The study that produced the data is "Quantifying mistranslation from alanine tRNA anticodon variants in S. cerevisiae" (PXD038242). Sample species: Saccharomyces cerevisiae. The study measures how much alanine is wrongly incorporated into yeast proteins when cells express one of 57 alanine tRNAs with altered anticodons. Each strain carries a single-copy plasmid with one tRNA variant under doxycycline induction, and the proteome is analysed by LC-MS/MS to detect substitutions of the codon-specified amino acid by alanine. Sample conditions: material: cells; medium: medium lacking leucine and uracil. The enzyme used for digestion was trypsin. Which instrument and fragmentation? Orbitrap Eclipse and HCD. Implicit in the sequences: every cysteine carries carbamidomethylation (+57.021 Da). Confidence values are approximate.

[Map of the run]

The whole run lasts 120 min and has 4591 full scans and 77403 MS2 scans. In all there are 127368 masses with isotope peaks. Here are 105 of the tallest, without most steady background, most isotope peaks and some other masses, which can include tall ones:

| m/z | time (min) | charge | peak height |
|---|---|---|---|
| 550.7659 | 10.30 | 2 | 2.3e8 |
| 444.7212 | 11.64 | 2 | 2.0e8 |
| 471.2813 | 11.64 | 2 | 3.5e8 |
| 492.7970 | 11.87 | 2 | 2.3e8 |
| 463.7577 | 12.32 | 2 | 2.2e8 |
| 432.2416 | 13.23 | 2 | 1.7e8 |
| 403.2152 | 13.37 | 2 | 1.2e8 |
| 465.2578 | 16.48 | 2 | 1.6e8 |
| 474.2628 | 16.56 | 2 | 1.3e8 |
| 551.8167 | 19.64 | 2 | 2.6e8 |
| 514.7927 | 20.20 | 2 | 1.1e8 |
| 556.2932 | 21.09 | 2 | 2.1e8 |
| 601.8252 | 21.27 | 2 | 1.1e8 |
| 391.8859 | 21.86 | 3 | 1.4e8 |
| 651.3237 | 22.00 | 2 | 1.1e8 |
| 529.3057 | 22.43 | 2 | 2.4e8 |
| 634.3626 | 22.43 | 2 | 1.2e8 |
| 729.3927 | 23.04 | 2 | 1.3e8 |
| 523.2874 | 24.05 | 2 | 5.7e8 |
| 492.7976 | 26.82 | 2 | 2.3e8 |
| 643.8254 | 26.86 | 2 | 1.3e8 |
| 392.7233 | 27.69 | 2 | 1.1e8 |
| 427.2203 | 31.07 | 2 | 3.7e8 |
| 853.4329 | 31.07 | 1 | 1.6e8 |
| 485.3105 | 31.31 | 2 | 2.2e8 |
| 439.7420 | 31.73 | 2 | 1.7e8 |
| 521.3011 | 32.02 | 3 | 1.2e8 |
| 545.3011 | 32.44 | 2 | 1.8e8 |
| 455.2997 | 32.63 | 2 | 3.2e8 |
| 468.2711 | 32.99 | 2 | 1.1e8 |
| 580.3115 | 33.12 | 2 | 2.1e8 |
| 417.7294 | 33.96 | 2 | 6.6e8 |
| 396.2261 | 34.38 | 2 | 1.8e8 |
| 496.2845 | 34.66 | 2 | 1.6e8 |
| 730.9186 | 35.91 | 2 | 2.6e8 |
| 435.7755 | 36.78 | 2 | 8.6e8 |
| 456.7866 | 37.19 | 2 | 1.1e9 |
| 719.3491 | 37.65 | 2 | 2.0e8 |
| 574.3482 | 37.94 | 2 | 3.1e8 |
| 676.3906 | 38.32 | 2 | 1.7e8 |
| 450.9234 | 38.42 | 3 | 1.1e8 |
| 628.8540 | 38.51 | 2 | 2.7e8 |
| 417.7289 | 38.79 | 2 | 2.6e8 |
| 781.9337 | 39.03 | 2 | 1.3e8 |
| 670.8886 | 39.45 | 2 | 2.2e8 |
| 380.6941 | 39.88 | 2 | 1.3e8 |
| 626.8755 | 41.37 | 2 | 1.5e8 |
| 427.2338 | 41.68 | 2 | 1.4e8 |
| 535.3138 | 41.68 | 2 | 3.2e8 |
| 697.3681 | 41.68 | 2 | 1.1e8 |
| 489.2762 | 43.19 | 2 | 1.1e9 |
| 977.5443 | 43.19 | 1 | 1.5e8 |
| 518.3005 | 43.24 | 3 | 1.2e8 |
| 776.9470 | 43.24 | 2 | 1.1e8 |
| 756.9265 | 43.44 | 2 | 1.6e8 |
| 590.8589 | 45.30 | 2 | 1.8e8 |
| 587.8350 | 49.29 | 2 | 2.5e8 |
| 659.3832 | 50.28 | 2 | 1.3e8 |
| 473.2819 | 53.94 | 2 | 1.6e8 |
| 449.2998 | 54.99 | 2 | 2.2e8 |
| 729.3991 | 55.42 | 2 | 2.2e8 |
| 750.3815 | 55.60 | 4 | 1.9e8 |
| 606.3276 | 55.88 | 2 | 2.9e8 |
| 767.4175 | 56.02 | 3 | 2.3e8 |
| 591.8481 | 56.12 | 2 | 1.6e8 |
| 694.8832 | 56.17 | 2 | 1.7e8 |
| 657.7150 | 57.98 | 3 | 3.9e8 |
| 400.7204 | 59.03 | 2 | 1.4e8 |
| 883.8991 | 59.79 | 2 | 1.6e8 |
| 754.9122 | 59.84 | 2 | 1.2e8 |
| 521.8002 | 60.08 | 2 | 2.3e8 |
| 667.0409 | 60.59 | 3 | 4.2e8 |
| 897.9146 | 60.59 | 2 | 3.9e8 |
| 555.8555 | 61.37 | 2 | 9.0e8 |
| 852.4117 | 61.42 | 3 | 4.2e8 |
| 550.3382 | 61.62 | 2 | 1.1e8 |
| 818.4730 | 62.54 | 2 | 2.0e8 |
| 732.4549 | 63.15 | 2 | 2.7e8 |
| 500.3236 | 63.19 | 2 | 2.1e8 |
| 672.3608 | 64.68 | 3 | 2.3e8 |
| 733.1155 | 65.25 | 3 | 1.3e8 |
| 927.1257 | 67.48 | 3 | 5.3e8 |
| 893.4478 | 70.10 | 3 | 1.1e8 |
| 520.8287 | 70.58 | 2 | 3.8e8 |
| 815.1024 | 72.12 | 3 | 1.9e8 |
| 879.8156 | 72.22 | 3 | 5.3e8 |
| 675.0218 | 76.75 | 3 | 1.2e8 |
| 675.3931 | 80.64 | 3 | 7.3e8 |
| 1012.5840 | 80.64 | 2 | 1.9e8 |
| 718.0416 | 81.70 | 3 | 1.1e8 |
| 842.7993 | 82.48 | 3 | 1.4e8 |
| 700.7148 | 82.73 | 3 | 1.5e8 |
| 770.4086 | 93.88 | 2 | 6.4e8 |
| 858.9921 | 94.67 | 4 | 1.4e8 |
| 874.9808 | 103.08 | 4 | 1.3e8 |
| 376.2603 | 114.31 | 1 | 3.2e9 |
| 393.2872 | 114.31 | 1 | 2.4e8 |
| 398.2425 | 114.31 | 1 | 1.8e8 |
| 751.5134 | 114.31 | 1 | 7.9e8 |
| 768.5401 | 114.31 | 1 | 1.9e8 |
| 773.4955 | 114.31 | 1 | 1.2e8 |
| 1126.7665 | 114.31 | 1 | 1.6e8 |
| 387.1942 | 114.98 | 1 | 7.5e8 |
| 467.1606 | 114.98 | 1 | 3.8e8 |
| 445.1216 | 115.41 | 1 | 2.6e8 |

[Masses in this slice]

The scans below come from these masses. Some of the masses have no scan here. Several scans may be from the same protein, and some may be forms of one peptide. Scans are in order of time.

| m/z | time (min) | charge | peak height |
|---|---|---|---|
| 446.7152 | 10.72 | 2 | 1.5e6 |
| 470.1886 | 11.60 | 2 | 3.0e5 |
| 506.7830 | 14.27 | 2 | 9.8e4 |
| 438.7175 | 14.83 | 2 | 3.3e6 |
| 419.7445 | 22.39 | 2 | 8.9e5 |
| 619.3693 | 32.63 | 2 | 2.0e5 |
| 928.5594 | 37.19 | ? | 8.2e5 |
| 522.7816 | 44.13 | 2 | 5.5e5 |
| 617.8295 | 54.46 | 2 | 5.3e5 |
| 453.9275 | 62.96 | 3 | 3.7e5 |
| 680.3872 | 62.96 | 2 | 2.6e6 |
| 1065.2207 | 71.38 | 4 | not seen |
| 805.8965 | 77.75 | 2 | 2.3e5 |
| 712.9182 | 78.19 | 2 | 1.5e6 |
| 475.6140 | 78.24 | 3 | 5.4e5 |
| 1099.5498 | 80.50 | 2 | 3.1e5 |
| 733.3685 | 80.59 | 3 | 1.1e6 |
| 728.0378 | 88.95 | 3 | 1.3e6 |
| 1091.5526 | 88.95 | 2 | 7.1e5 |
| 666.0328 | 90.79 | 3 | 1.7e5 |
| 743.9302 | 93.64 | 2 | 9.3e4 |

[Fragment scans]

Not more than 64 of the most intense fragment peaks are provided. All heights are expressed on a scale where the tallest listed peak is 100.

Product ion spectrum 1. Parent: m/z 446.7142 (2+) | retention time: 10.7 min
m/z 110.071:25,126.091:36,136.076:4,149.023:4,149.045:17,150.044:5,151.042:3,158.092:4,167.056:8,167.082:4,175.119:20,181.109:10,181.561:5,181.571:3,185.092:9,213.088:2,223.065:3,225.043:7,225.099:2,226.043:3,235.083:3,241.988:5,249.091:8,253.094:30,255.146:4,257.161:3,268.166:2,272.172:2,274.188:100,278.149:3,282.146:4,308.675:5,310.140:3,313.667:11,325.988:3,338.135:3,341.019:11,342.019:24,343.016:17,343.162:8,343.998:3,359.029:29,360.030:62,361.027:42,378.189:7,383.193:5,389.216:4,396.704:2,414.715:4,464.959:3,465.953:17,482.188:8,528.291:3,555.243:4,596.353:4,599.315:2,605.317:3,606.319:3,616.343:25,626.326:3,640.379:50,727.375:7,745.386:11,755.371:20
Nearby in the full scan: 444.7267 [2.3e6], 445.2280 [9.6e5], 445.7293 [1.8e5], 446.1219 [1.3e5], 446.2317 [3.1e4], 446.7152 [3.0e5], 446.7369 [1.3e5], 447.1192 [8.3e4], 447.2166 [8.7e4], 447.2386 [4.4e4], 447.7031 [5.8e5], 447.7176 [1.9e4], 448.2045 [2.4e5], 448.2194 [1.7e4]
Fragment matches:
* 175.119 = y1
* 274.188 = y2
* 389.216 = y3
* 616.343 = y5
* 308.675 = y5^2
* 745.386 = y6
* 158.092 = y1-NH3
* 257.161 = y2-NH3
* 599.315 = y5-NH3
* 727.375 = y6-H2O
* 213.088 = b2-CH4SO
* 383.193 = b3-CH4SO
* 555.243 = b5-CH4SO
* 249.091 = a2
* 414.715 = precursor-CH4SO^2
* 343.162 = K(+42.01)GD internal
* 126.091 = immonium K(ac)-NH3
Leading candidate: M(+15.99)EK(+42.01)GDVR
ID confidence: 99%
From: NADP-dependent alcohol dehydrogenase 6 (ADH6, Q04894)

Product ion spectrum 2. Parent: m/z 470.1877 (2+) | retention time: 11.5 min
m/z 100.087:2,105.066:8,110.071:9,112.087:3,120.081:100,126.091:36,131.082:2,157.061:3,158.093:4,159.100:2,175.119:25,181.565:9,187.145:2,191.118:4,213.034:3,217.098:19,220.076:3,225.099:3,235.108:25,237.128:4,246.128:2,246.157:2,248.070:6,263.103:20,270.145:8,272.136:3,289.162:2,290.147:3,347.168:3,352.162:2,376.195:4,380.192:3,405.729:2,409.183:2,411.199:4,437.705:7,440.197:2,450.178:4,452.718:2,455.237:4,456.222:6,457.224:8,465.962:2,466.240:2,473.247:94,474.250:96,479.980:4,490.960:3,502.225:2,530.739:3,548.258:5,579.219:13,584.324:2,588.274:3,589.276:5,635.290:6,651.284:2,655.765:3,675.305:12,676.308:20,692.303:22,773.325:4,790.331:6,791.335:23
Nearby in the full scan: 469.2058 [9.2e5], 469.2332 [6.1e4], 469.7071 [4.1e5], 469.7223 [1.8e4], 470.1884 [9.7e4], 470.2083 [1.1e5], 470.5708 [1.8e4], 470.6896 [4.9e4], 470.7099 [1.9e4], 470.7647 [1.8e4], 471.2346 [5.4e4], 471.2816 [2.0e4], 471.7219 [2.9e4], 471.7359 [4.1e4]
Fragment matches:
* 175.119 = y1
* 290.147 = y2
* 450.178 = y3
* 579.219 = y4
* 692.303 = y5
* 248.070 = b2
* 158.093 = y1-NH3
* 272.136 = y2-H2O
* 220.076 = a2
* 112.087 = immonium R-NH3
Leading candidate: SCLECDR
ID confidence: 85%
From: NADP-dependent alcohol dehydrogenase 6 (ADH6, Q04894)

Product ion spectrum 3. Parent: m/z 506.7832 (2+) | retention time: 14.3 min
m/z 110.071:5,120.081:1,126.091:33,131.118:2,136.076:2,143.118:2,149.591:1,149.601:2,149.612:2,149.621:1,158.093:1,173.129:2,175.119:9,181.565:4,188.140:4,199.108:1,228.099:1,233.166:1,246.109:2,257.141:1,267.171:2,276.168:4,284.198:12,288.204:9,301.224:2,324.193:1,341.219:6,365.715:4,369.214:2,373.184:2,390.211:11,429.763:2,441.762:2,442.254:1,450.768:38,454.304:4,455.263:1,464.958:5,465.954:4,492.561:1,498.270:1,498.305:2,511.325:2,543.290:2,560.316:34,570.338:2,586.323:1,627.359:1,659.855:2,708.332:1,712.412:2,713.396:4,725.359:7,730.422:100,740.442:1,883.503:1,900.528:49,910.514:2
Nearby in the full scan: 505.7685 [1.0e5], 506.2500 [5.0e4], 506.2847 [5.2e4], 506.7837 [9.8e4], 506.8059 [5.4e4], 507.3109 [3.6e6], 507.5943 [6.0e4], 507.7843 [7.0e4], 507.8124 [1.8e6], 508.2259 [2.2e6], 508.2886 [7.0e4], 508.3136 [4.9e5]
Fragment matches: none made
Leading candidate: none found

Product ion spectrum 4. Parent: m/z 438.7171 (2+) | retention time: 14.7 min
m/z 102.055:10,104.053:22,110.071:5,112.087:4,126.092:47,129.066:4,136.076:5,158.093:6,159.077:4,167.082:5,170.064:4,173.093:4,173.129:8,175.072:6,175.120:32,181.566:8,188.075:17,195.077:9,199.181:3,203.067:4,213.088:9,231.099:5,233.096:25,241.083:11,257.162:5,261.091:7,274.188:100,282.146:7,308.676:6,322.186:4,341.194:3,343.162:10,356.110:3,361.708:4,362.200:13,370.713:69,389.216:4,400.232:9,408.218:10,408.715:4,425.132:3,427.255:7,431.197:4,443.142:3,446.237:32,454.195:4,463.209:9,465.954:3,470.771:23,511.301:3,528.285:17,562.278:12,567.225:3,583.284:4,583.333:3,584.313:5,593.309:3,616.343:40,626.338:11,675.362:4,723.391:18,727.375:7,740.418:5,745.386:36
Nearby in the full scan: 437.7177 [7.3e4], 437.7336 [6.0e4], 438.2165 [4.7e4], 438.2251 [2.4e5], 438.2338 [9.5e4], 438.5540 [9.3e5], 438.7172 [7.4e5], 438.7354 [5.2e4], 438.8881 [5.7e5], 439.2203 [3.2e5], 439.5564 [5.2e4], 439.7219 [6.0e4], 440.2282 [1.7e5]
Against scan 1, this peptide measures about 15.99 Da lighter. The peaks in common include that scan's y1, y2, y3, y5, y5^2 and y6.
Fragment matches:
* 175.120 = y1
* 274.188 = y2
* 389.216 = y3
* 446.237 = y4
* 616.343 = y5
* 308.676 = y5^2
* 745.386 = y6
* 261.091 = b2
* 431.197 = b3
* 158.093 = y1-NH3
* 257.162 = y2-NH3
* 727.375 = y6-H2O
* 233.096 = a2
* 343.162 = K(+42.01)GD internal
* 102.055 = immonium E
* 104.053 = immonium M
* 112.087 = immonium R-NH3
* 126.092 = immonium K(ac)-NH3
Leading candidate: MEK(+42.01)GDVR
ID confidence: 99%
From: NADP-dependent alcohol dehydrogenase 6 (ADH6, Q04894)

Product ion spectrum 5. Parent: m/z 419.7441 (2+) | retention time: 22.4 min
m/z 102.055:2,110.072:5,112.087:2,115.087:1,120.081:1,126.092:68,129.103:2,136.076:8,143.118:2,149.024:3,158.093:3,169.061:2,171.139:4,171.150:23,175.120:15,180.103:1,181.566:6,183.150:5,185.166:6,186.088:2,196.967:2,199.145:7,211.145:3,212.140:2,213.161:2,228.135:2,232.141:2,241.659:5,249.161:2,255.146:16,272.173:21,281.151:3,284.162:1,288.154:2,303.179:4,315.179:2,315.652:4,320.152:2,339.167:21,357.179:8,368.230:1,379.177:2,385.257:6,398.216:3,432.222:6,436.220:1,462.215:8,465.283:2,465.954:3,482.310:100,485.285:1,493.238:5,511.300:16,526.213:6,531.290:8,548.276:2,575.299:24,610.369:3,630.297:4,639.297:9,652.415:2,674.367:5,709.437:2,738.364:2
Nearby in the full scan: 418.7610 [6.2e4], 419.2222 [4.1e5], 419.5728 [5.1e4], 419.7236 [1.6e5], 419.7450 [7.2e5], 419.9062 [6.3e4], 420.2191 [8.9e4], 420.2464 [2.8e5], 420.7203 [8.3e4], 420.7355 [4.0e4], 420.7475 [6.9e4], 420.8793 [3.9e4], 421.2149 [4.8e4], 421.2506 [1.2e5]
Fragment matches:
* 175.120 = y1
* 272.173 = y2
* 385.257 = y3
* 482.310 = y4
* 241.659 = y4^2
* 652.415 = y5
* 709.437 = y6
* 357.179 = b3
* 284.162 = b5^2
* 158.093 = y1-NH3
* 255.146 = y2-NH3
* 368.230 = y3-NH3
* 465.283 = y4-NH3
* 169.061 = b2-H2O
* 339.167 = b3-H2O
* 436.220 = b4-H2O
* 102.055 = a1
* 183.150 = PL-CO internal
* 211.145 = PL internal
* 228.135 = GK(+42.01) internal
* 112.087 = immonium R-NH3
* 126.092 = immonium K(ac)-NH3
* 143.118 = immonium K(ac)
Leading candidate: EGK(+42.01)PLPR
ID confidence: 99%
From: tRNA pseudouridine synthase 4 (PUS4, P48567)

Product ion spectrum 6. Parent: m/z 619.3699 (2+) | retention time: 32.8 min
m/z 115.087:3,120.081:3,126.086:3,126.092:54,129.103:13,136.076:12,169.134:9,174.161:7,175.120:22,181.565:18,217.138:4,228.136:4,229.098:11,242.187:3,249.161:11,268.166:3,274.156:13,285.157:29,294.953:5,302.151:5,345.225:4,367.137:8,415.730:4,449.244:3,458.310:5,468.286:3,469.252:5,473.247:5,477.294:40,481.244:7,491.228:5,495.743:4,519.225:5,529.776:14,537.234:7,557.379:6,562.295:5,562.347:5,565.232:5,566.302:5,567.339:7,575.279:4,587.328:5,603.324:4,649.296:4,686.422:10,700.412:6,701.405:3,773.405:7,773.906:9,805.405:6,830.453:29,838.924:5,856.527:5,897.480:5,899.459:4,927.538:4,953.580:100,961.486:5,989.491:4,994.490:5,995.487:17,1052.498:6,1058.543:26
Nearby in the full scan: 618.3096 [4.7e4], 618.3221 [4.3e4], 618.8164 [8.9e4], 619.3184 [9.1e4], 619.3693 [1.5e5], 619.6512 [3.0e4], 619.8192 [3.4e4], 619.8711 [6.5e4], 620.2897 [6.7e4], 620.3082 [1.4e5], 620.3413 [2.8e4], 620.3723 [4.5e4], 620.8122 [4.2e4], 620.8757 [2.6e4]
Fragment matches:
* 175.120 = y1
* 345.225 = y2
* 458.310 = y3
* 557.379 = y4
* 686.422 = y5
* 856.527 = y6
* 953.580 = y7
* 477.294 = y7^2
* 562.347 = y8^2
* 285.157 = b2
* 468.286 = y7-H2O^2
* 126.092 = immonium K(ac)-NH3
Leading candidate: NK(+42.01)PK(+42.01)EVIK(+42.01)R
ID confidence: 90%
From: eRF1 methyltransferase catalytic subunit MTQ2 (MTQ2, Q03920)

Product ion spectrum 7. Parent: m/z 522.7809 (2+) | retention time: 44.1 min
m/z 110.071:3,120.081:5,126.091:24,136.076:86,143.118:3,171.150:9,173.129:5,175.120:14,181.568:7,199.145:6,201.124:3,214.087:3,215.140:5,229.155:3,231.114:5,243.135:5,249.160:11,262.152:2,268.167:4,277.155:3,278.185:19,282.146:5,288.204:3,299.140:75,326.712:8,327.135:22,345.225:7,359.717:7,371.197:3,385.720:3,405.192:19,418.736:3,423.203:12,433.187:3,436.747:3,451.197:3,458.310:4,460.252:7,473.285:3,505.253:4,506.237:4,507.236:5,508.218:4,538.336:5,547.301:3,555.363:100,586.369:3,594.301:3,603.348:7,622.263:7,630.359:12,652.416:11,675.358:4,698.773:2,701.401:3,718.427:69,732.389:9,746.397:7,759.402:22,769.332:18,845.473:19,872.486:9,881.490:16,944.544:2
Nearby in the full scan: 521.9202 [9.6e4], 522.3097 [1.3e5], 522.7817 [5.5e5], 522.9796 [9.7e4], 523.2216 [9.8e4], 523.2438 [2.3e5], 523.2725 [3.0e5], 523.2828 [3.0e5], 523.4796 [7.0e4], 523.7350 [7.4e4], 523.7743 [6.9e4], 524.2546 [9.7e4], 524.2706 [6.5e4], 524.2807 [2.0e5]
Fragment matches:
* 175.120 = y1
* 288.204 = y2
* 458.310 = y3
* 555.363 = y4
* 278.185 = y4^2
* 718.427 = y5
* 359.717 = y5^2
* 881.490 = y6
* 327.135 = b2
* 538.336 = y4-NH3
* 701.401 = y5-NH3
* 299.140 = a2
* 268.167 = PK(+42.01) internal
* 126.091 = immonium K(ac)-NH3
* 136.076 = immonium Y
* 143.118 = immonium K(ac)
Leading candidate: YYYPK(+42.01)LR
ID confidence: 98%
From: Scramblase ANY1 (ANY1, Q03687)

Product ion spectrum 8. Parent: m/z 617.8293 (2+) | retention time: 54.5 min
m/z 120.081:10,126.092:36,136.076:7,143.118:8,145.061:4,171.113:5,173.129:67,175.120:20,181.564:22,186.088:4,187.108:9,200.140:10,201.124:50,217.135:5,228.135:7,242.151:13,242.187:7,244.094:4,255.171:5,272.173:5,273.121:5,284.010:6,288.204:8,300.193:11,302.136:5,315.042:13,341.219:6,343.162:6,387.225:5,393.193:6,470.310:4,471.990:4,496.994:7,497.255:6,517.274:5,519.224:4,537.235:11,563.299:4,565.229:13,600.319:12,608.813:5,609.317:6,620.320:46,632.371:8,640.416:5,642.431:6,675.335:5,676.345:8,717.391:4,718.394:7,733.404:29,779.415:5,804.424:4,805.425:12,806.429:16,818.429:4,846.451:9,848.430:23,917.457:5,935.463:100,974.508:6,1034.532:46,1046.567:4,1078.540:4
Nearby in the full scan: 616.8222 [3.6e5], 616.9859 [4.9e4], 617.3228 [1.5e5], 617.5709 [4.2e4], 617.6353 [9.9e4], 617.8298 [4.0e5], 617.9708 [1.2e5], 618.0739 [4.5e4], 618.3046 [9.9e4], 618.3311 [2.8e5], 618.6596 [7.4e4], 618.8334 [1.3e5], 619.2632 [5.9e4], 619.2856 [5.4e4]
Fragment matches:
* 175.120 = y1
* 393.193 = y3
* 563.299 = y4
* 620.320 = y5
* 733.404 = y6
* 848.430 = y7
* 935.463 = y8
* 1034.532 = y9
* 201.124 = b2
* 300.193 = b3
* 387.225 = b4
* 917.457 = y8-H2O
* 173.129 = a2
* 609.317 = precursor-NH3^2
* 171.113 = IG internal
* 187.108 = VS internal
* 200.140 = GK(+42.01)-CO internal
* 228.135 = GK(+42.01) internal
* 302.136 = VSD internal
* 341.219 = IGK(+42.01) internal
* 126.092 = immonium K(ac)-NH3
* 143.118 = immonium K(ac)
Leading candidate: SLVSDIGK(+42.01)SMR
ID confidence: 99%
From: tRNA pseudouridine synthase 4 (PUS4, P48567)

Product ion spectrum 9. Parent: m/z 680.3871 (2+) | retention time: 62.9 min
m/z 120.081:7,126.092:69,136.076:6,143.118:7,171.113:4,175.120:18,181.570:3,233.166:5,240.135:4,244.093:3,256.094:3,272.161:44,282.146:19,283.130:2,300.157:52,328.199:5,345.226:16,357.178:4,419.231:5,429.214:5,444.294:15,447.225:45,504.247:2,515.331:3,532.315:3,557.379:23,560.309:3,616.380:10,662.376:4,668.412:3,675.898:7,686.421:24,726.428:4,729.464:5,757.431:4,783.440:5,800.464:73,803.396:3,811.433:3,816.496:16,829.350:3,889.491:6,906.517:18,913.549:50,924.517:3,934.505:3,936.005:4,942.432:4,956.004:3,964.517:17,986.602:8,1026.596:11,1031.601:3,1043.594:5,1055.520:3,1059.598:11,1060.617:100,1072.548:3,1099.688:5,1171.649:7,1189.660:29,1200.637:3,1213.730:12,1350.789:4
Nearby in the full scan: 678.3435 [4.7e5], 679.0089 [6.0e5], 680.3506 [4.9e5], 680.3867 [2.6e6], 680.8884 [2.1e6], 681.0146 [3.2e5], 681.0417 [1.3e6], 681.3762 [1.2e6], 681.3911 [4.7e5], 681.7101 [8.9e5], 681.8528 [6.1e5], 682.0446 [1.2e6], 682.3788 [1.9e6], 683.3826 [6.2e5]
Fragment matches:
* 175.120 = y1
* 345.226 = y2
* 444.294 = y3
* 557.379 = y4
* 686.421 = y5
* 800.464 = y6
* 913.549 = y7
* 1060.617 = y8
* 1189.660 = y9
* 300.157 = b2
* 447.225 = b3
* 560.309 = b4
* 803.396 = b6
* 328.199 = y2-NH3
* 668.412 = y5-H2O
* 783.440 = y6-NH3
* 1043.594 = y8-NH3
* 1171.649 = y9-H2O
* 282.146 = b2-H2O
* 283.130 = b2-NH3
* 429.214 = b3-H2O
* 143.118 = a1
* 272.161 = a2
* 419.231 = a3
* 532.315 = a4
* 244.093 = NE internal
* 357.178 = LNE internal
* 504.247 = EFLN internal
* 120.081 = immonium F
* 126.092 = immonium K(ac)-NH3
Leading candidate: K(+42.01)EFLNELVK(+42.01)R
ID confidence: 90%
From: ADP-ribosylation factor-binding protein GGA2 (GGA2, P38817)

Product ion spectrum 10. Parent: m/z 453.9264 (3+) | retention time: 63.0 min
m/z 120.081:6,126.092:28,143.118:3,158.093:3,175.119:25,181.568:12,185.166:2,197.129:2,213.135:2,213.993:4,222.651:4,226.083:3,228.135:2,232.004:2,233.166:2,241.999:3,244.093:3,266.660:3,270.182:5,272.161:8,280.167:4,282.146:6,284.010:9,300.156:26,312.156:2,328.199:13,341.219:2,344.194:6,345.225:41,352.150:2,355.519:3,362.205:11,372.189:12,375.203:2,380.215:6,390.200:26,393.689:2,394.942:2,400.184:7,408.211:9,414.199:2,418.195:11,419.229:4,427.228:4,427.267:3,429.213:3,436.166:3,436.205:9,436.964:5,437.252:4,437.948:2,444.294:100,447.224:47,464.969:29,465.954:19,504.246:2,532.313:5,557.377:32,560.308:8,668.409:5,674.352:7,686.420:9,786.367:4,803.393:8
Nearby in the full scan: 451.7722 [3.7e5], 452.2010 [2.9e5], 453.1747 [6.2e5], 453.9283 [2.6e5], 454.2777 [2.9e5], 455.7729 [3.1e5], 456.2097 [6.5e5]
Same neutral mass as scan 9, in a different charge state and at about the same time. The peaks in common include that scan's b3, b4, b6, y1, y2, y3, y4 and y5.
Fragment matches:
* 175.119 = y1
* 345.225 = y2
* 444.294 = y3
* 222.651 = y3^2
* 557.377 = y4
* 686.420 = y5
* 300.156 = b2
* 447.224 = b3
* 560.308 = b4
* 674.352 = b5
* 803.393 = b6
* 158.093 = y1-NH3
* 328.199 = y2-NH3
* 427.267 = y3-NH3
* 668.409 = y5-H2O
* 282.146 = b2-H2O
* 429.213 = b3-H2O
* 786.367 = b6-NH3
* 393.689 = b6-NH3^2
* 143.118 = a1
* 272.161 = a2
* 419.229 = a3
* 532.313 = a4
* 226.083 = NE-H2O internal
* 228.135 = LN internal
* 244.093 = NE internal
* 270.182 = VK(+42.01) internal
* 372.189 = EFL-H2O internal
* 375.203 = FLN internal
* 390.200 = EFL internal
* 504.246 = EFLN internal
* 120.081 = immonium F
* 126.092 = immonium K(ac)-NH3
Leading candidate: K(+42.01)EFLNELVK(+42.01)R
ID confidence: 90%
From: ADP-ribosylation factor-binding protein GGA2 (GGA2, P38817)

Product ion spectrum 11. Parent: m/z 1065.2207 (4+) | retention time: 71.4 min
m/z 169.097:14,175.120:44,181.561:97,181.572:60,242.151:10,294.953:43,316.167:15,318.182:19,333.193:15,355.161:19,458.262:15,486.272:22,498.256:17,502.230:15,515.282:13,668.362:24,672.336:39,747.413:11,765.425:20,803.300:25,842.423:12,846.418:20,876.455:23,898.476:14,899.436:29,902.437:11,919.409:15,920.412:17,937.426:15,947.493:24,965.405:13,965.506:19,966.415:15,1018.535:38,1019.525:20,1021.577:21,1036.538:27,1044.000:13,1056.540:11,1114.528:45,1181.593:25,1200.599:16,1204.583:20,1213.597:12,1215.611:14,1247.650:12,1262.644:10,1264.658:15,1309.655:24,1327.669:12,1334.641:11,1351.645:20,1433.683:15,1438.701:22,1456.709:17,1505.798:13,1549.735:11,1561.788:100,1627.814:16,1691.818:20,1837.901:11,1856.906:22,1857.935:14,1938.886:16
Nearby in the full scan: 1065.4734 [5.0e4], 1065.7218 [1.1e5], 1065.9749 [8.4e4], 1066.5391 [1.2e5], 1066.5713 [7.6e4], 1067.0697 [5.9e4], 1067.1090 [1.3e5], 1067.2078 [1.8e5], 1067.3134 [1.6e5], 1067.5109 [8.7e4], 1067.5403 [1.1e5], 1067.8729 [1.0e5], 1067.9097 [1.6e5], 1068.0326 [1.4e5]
Fragment matches:
* 175.120 = y1
* 842.423 = y7
* 899.436 = y8
* 1114.528 = y10
* 1213.597 = y11
* 1433.683 = y13
* 803.300 = b6
Leading candidate: CK(+42.01)NDNEPYCTK(+42.01)FVTTYSQPYEDGYVSQGGYANYVR
ID confidence: 30%
From: NADP-dependent alcohol dehydrogenase 6 (ADH6, Q04894), if the peptide is right

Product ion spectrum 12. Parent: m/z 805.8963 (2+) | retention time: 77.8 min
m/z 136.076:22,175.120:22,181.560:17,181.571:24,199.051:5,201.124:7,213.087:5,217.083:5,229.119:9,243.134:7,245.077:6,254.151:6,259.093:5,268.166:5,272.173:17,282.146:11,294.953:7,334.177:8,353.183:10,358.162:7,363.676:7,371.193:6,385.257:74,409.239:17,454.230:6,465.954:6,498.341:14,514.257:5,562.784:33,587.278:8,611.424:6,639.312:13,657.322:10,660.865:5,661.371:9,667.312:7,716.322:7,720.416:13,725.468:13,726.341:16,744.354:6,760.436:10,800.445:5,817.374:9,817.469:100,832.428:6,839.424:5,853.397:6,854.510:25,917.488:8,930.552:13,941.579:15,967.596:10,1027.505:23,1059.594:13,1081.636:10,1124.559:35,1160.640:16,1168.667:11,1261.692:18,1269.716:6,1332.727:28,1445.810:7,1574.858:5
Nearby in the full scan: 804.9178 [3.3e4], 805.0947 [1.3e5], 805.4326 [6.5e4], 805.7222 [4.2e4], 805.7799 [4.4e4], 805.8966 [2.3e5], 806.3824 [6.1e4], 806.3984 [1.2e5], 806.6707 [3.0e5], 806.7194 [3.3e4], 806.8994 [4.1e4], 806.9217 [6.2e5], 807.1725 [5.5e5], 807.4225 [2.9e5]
Fragment matches: none made
Leading candidate: none found

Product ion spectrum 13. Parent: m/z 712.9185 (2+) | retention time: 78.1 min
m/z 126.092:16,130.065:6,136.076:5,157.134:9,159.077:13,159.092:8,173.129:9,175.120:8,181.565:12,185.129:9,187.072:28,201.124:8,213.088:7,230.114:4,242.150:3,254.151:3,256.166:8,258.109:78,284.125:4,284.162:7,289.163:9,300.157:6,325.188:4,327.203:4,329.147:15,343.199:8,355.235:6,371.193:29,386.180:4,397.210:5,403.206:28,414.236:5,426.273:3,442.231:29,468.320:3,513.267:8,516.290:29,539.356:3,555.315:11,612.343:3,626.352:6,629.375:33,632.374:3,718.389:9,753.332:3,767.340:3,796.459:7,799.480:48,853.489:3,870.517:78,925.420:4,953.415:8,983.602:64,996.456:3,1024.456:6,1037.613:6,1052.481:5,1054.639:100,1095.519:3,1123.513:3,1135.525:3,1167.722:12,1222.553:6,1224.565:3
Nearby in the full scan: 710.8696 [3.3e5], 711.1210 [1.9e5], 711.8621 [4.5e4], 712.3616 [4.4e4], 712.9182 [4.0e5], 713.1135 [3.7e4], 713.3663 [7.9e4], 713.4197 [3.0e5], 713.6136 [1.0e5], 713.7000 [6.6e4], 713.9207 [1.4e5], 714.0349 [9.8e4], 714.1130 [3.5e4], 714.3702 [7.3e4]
Fragment matches:
* 175.120 = y1
* 289.163 = y2
* 403.206 = y3
* 516.290 = y4
* 629.375 = y5
* 799.480 = y6
* 870.517 = y7
* 983.602 = y8
* 1054.639 = y9
* 1167.722 = y10
* 187.072 = b2
* 258.109 = b3
* 371.193 = b4
* 442.231 = b5
* 555.315 = b6
* 626.352 = b7
* 796.459 = b8
* 386.180 = y3-NH3
* 612.343 = y5-NH3
* 853.489 = y7-NH3
* 1037.613 = y9-NH3
* 159.077 = a2
* 230.114 = a3
* 343.199 = a4
* 414.236 = a5
* 157.134 = AI-CO internal
* 185.129 = AI internal
* 242.150 = AK(+42.01) internal
* 256.166 = AAI internal
* 327.203 = AAIA internal
* 355.235 = LAK(+42.01) internal
* 426.273 = ALAK(+42.01) internal
* 468.320 = LAK(+42.01)L internal
* 126.092 = immonium K(ac)-NH3
Leading candidate: DAAIALAK(+42.01)LINNR
ID confidence: 99%
From: ADP-ribosylation factor-binding protein GGA2 (GGA2, P38817)

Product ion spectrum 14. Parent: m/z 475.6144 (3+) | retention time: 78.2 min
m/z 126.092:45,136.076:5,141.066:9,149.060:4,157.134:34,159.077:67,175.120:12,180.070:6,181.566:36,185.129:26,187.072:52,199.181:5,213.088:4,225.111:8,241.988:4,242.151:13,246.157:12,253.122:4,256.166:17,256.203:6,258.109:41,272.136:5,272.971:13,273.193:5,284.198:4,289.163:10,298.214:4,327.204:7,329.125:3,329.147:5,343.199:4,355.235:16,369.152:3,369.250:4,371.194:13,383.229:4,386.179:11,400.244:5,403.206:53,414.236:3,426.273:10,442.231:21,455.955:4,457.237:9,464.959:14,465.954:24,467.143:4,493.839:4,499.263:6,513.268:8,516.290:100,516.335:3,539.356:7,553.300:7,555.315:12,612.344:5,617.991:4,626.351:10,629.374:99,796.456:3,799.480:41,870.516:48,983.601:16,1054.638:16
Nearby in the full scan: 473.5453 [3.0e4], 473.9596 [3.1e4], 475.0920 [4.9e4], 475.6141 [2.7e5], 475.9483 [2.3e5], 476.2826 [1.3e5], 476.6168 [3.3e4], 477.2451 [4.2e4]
Same neutral mass as scan 13, at another charge and at about the same time. Shared peaks include scan 13's y2, y3, y4, y5, y6, y7, y8 and y9.
Fragment matches:
* 175.120 = y1
* 289.163 = y2
* 403.206 = y3
* 516.290 = y4
* 629.374 = y5
* 799.480 = y6
* 400.244 = y6^2
* 870.516 = y7
* 983.601 = y8
* 1054.638 = y9
* 187.072 = b2
* 258.109 = b3
* 371.194 = b4
* 442.231 = b5
* 555.315 = b6
* 626.351 = b7
* 796.456 = b8
* 272.136 = y2-NH3
* 386.179 = y3-NH3
* 499.263 = y4-NH3
* 612.344 = y5-NH3
* 159.077 = a2
* 343.199 = a4
* 414.236 = a5
* 157.134 = AI-CO internal
* 185.129 = AI internal
* 242.151 = AK(+42.01) internal
* 256.166 = AAI internal
* 256.203 = K(+42.01)L-CO internal
* 284.198 = K(+42.01)L internal
* 298.214 = IAL internal
* 327.204 = AAIA internal
* 355.235 = LAK(+42.01) internal
* 369.250 = AIAL internal
* 426.273 = ALAK(+42.01) internal
* 126.092 = immonium K(ac)-NH3
Leading candidate: DAAIALAK(+42.01)LINNR
ID confidence: 99%
From: ADP-ribosylation factor-binding protein GGA2 (GGA2, P38817)

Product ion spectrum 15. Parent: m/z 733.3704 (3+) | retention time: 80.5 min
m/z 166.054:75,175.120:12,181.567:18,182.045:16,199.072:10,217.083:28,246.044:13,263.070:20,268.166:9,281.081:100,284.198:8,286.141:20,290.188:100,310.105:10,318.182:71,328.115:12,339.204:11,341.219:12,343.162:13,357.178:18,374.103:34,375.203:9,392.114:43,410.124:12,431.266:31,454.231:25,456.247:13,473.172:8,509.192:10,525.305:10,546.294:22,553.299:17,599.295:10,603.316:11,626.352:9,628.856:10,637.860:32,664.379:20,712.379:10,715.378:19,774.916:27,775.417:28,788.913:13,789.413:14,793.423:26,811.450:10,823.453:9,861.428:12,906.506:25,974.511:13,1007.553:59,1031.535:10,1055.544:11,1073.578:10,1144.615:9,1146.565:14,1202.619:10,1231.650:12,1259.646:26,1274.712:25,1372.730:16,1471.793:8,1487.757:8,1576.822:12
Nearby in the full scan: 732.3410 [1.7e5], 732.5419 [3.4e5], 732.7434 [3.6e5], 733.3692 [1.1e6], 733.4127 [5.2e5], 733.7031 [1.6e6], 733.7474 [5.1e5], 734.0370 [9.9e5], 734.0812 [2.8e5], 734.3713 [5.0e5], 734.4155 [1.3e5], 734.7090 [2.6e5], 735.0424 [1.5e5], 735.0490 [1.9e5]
Fragment matches:
* 166.054 = y1
* 281.081 = y2
* 410.124 = y3
* 509.192 = y4
* 318.182 = b2
* 431.266 = b3
* 546.294 = b4
* 603.316 = b5
* 1202.619 = b10
* 1372.730 = b11
* 715.378 = b12^2
* 1576.822 = b13
* 788.913 = b13^2
* 217.083 = y2-CH4SO
* 263.070 = y2-H2O
* 392.114 = y3-H2O
* 290.188 = a2
* 286.141 = LDG internal
* 375.203 = K(+42.01)GF internal
* 789.413 = b13^2 13C
Leading candidate: K(+42.01)FLDGIYVSHK(+42.01)GFIVEDM(+15.99)
ID confidence: 90%
From: Large ribosomal subunit protein uL6B (RPL9B, P51401)

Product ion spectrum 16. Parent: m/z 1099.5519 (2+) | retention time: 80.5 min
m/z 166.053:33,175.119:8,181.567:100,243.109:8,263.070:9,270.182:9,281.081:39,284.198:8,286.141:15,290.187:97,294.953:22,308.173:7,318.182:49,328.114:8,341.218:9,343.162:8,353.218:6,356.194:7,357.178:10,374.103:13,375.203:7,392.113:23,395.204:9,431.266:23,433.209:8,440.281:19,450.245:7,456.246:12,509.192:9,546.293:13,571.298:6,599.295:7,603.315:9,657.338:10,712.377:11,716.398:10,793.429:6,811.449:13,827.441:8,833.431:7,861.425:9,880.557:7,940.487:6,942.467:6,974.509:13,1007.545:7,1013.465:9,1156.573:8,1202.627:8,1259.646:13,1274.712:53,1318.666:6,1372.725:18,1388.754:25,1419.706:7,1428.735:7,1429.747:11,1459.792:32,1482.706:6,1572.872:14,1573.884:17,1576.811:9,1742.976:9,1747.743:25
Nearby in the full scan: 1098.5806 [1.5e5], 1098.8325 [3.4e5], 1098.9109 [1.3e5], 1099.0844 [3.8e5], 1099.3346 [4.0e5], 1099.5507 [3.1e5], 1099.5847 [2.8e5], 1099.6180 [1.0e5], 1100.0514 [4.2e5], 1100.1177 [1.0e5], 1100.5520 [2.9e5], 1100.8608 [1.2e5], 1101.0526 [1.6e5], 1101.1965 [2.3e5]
Same neutral mass as scan 15, at another charge and at about the same time. Shared peaks include scan 15's b4, b5, b10, b11, b13, y1, y2 and y4.
Fragment matches:
* 166.053 = y1
* 281.081 = y2
* 509.192 = y4
* 1482.706 = y12
* 318.182 = b2
* 431.266 = b3
* 546.293 = b4
* 603.315 = b5
* 716.398 = b6
* 1202.627 = b10
* 1372.725 = b11
* 1429.747 = b12
* 1576.811 = b13
* 263.070 = y2-H2O
* 392.113 = y3-H2O
* 1156.573 = y10-CH4SO
* 290.187 = a2
* 286.141 = LDG internal
* 375.203 = K(+42.01)GF internal
* 395.204 = SHK(+42.01) internal
* 433.209 = FLDG internal
Leading candidate: K(+42.01)FLDGIYVSHK(+42.01)GFIVEDM(+15.99)
ID confidence: 90%
From: Large ribosomal subunit protein uL6B (RPL9B, P51401)

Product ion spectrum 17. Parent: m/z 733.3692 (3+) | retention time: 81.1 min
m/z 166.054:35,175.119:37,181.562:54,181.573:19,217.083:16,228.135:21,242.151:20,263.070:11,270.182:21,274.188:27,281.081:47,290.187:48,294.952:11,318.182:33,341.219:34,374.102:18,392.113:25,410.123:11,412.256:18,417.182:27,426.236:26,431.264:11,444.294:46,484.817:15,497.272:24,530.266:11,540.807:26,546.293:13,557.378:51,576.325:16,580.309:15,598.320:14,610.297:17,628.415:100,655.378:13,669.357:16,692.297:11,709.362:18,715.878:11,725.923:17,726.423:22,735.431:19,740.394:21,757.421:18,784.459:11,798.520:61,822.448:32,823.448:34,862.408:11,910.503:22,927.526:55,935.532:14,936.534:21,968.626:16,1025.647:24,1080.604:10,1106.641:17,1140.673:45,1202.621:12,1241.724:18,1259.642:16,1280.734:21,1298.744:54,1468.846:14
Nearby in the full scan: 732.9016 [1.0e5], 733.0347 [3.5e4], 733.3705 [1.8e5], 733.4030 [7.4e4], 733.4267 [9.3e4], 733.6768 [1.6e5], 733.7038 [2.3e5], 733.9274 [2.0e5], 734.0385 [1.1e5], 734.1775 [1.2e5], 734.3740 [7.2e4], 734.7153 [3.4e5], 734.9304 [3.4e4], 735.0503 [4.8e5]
Fragment matches:
* 166.054 = y1
* 281.081 = y2
* 410.123 = y3
* 318.182 = b2
* 431.264 = b3
* 546.293 = b4
* 1202.621 = b10
* 217.083 = y2-CH4SO
* 263.070 = y2-H2O
* 392.113 = y3-H2O
* 290.187 = a2
Leading candidate: K(+42.01)FLDGIYVSHK(+42.01)GFIVEDM(+15.99)
ID confidence: 40%
From: Large ribosomal subunit protein uL6B (RPL9B, P51401), if the peptide is right

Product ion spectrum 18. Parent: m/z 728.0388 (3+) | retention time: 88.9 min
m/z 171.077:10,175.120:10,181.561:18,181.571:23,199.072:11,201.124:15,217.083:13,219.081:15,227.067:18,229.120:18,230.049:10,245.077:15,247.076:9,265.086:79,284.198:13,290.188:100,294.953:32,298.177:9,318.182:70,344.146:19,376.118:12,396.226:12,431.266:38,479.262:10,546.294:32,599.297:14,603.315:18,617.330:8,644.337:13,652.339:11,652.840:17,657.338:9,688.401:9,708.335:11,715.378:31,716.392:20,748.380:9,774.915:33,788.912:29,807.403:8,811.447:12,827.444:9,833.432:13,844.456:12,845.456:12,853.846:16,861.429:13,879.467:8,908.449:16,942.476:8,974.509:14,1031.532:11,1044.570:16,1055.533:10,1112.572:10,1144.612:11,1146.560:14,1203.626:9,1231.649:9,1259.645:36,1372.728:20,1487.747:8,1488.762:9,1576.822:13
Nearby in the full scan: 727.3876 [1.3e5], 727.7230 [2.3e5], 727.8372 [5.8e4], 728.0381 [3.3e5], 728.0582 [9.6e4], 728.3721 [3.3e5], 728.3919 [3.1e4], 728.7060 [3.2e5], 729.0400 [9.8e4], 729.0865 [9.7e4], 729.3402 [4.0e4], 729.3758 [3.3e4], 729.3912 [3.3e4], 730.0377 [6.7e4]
Compared with scan 16, this peptide measures about 15.99 Da lighter. Recurring here: scan 16's b2, b3, b4, b5, b11 and b13. Shifted by that mass: scan 16's y2 to 265.086.
Fragment matches:
* 265.086 = y2
* 318.182 = b2
* 431.266 = b3
* 546.294 = b4
* 603.315 = b5
* 879.467 = b7
* 1372.728 = b11
* 715.378 = b12^2
* 1576.822 = b13
* 788.912 = b13^2
* 845.456 = b14^2
* 247.076 = y2-H2O
* 376.118 = y3-H2O
* 290.188 = a2
* 201.124 = LD-CO internal
* 217.083 = ED-CO internal
* 227.067 = ED-H2O internal
* 229.120 = LD internal
* 245.077 = ED internal
* 344.146 = VED internal
Leading candidate: K(+42.01)FLDGIYVSHK(+42.01)GFIVEDM
ID confidence: 90%
From: Large ribosomal subunit protein uL6B (RPL9B, P51401)

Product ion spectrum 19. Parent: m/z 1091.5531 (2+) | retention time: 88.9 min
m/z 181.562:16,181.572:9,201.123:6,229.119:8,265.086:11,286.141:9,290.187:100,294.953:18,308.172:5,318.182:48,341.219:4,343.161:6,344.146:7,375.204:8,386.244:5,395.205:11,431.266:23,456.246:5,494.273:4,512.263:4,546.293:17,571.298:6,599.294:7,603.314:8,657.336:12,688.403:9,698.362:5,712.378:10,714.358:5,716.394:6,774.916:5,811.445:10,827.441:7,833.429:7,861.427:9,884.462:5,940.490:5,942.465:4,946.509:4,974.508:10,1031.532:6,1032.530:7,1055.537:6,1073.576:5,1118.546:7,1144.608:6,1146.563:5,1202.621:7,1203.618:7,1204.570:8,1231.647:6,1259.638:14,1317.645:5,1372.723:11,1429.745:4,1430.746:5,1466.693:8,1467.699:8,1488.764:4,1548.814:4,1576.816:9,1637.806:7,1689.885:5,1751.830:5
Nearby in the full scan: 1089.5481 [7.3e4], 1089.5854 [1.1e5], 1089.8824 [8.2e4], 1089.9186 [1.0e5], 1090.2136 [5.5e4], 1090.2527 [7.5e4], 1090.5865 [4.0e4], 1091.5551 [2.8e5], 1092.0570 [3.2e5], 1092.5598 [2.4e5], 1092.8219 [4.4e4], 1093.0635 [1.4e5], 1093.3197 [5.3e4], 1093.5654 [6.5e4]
The same neutral mass as scan 18, at another charge and at about the same time. Shared peaks include that scan's b2, b3, b4, b5, b11, b13 and y2.
Fragment matches:
* 265.086 = y2
* 1204.570 = y10
* 1466.693 = y12
* 1751.830 = y15
* 318.182 = b2
* 431.266 = b3
* 546.293 = b4
* 603.314 = b5
* 716.394 = b6
* 1202.621 = b10
* 1372.723 = b11
* 1429.745 = b12
* 1576.816 = b13
* 1689.885 = b14
* 290.187 = a2
* 688.403 = a6
* 1548.814 = a13
* 201.123 = LD-CO internal
* 229.119 = LD internal
* 286.141 = LDG internal
* 308.172 = HK(+42.01) internal
* 344.146 = VED internal
* 375.204 = K(+42.01)GF internal
* 395.205 = SHK(+42.01) internal
* 494.273 = VSHK(+42.01) internal
* 512.263 = HK(+42.01)GF internal
* 1203.618 = b10 13C
* 1430.746 = b12 13C
* 1467.699 = y12 13C
Leading candidate: K(+42.01)FLDGIYVSHK(+42.01)GFIVEDM
ID confidence: 90%
From: Large ribosomal subunit protein uL6B (RPL9B, P51401)

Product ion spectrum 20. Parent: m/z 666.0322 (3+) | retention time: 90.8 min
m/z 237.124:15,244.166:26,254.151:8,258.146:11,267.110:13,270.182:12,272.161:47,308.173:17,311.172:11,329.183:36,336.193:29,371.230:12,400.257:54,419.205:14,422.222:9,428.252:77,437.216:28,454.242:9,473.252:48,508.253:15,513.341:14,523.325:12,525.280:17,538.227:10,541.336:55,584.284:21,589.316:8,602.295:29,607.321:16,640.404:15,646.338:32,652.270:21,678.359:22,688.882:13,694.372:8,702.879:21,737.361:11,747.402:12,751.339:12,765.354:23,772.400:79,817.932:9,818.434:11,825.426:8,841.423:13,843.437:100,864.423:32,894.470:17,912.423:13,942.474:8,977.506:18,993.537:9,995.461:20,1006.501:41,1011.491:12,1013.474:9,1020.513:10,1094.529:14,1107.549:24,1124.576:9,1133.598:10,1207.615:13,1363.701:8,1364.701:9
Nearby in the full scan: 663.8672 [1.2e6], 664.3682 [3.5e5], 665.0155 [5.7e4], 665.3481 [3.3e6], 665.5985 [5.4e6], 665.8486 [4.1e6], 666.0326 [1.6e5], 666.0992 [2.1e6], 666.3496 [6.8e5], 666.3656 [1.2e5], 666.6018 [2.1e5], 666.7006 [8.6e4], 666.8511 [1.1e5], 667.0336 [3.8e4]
Fragment matches:
* 747.402 = y6
* 894.470 = y7
* 993.537 = y8
* 329.183 = b3
* 311.172 = b3-H2O
* 817.932 = b14-NH3^2
* 818.434 = b14-NH3^2 13C
Leading candidate: QVTIYDLK(+42.01)VFSDSLK(+42.01)R
ID confidence: 40%
From: tRNA pseudouridine synthase 4 (PUS4, P48567), if the peptide is right

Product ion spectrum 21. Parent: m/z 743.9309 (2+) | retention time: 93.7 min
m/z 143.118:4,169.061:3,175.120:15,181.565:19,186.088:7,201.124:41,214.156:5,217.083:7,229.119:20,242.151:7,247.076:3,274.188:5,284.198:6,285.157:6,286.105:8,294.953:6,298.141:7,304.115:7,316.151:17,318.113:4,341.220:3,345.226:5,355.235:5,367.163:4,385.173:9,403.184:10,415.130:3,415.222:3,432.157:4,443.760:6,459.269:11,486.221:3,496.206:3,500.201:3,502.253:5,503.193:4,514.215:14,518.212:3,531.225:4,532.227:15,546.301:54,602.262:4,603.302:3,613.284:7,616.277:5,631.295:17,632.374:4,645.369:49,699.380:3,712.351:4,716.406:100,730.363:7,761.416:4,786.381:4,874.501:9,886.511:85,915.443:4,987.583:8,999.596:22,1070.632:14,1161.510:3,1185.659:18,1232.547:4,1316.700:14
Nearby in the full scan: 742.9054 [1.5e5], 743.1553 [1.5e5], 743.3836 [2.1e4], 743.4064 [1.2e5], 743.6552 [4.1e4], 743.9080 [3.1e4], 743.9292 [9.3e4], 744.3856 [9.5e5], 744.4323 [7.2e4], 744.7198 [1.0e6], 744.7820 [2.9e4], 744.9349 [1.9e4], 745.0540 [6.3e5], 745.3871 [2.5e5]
Fragment matches:
* 175.120 = y1
* 274.188 = y2
* 632.374 = y6
* 761.416 = y7
* 874.501 = y8
* 987.583 = y9
* 217.083 = b2
* 143.118 = immonium K(ac)
Leading candidate: DTLK(+42.01)ILESLTGVR
ID confidence: 85%
From: Outer kinetochore KNL1 complex subunit SPC105 (SPC105, P53148)

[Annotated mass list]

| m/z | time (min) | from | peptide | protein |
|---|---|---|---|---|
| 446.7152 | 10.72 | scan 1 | M(+15.99)EK(+42.01)GDVR | ADH6 |
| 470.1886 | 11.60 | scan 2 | SCLECDR | ADH6 |
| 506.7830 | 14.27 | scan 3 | not assigned | - |
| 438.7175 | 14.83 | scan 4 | MEK(+42.01)GDVR | ADH6 |
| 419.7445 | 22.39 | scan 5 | EGK(+42.01)PLPR | PUS4 |
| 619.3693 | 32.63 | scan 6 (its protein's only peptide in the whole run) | NK(+42.01)PK(+42.01)EVIK(+42.01)R | MTQ2 (rests on one peptide) |
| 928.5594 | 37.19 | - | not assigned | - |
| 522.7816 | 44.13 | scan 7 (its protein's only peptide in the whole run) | YYYPK(+42.01)LR | ANY1 (rests on one peptide) |
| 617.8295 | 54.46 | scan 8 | SLVSDIGK(+42.01)SMR | PUS4 |
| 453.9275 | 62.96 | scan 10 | K(+42.01)EFLNELVK(+42.01)R | GGA2 |
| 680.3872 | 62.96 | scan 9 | K(+42.01)EFLNELVK(+42.01)R | GGA2 |
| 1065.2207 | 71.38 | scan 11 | CK(+42.01)NDNEPYCTK(+42.01)FVTTYSQPYEDGYVSQGGYANYVR (only a guess) | ADH6, if the peptide is right |
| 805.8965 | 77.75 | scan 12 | not assigned | - |
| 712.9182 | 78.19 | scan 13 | DAAIALAK(+42.01)LINNR | GGA2 |
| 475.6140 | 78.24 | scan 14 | DAAIALAK(+42.01)LINNR | GGA2 |
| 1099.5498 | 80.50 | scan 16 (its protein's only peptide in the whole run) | K(+42.01)FLDGIYVSHK(+42.01)GFIVEDM(+15.99) | RPL9B (rests on one peptide) |
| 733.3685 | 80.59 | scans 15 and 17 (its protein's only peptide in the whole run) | K(+42.01)FLDGIYVSHK(+42.01)GFIVEDM(+15.99) | RPL9B (rests on one peptide) |
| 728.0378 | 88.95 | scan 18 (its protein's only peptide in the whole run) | K(+42.01)FLDGIYVSHK(+42.01)GFIVEDM | RPL9B (rests on one peptide) |
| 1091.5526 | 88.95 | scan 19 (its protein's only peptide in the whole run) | K(+42.01)FLDGIYVSHK(+42.01)GFIVEDM | RPL9B (rests on one peptide) |
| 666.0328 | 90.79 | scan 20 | QVTIYDLK(+42.01)VFSDSLK(+42.01)R (only a guess) | PUS4, if the peptide is right |
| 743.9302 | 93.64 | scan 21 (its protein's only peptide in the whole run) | DTLK(+42.01)ILESLTGVR | SPC105 (rests on one peptide) |

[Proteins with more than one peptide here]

- Scans 1, 2 and 4: 2 peptides of NADP-dependent alcohol dehydrogenase 6 (ADH6, Q04894). These scans cover residues 99-105 and 340-346 of its 360 residues. Scan 11 may belong here too.
- Scans 5 and 8: 2 peptides of tRNA pseudouridine synthase 4 (PUS4, P48567). These scans cover residues 171-177 and 287-297 of its 403 residues. Scan 20 may belong here too.
- Scans 9, 10, 13 and 14: 2 peptides of ADP-ribosylation factor-binding protein GGA2 (GGA2, P38817). These scans cover residues 63-75 and 105-114 of its 585 residues.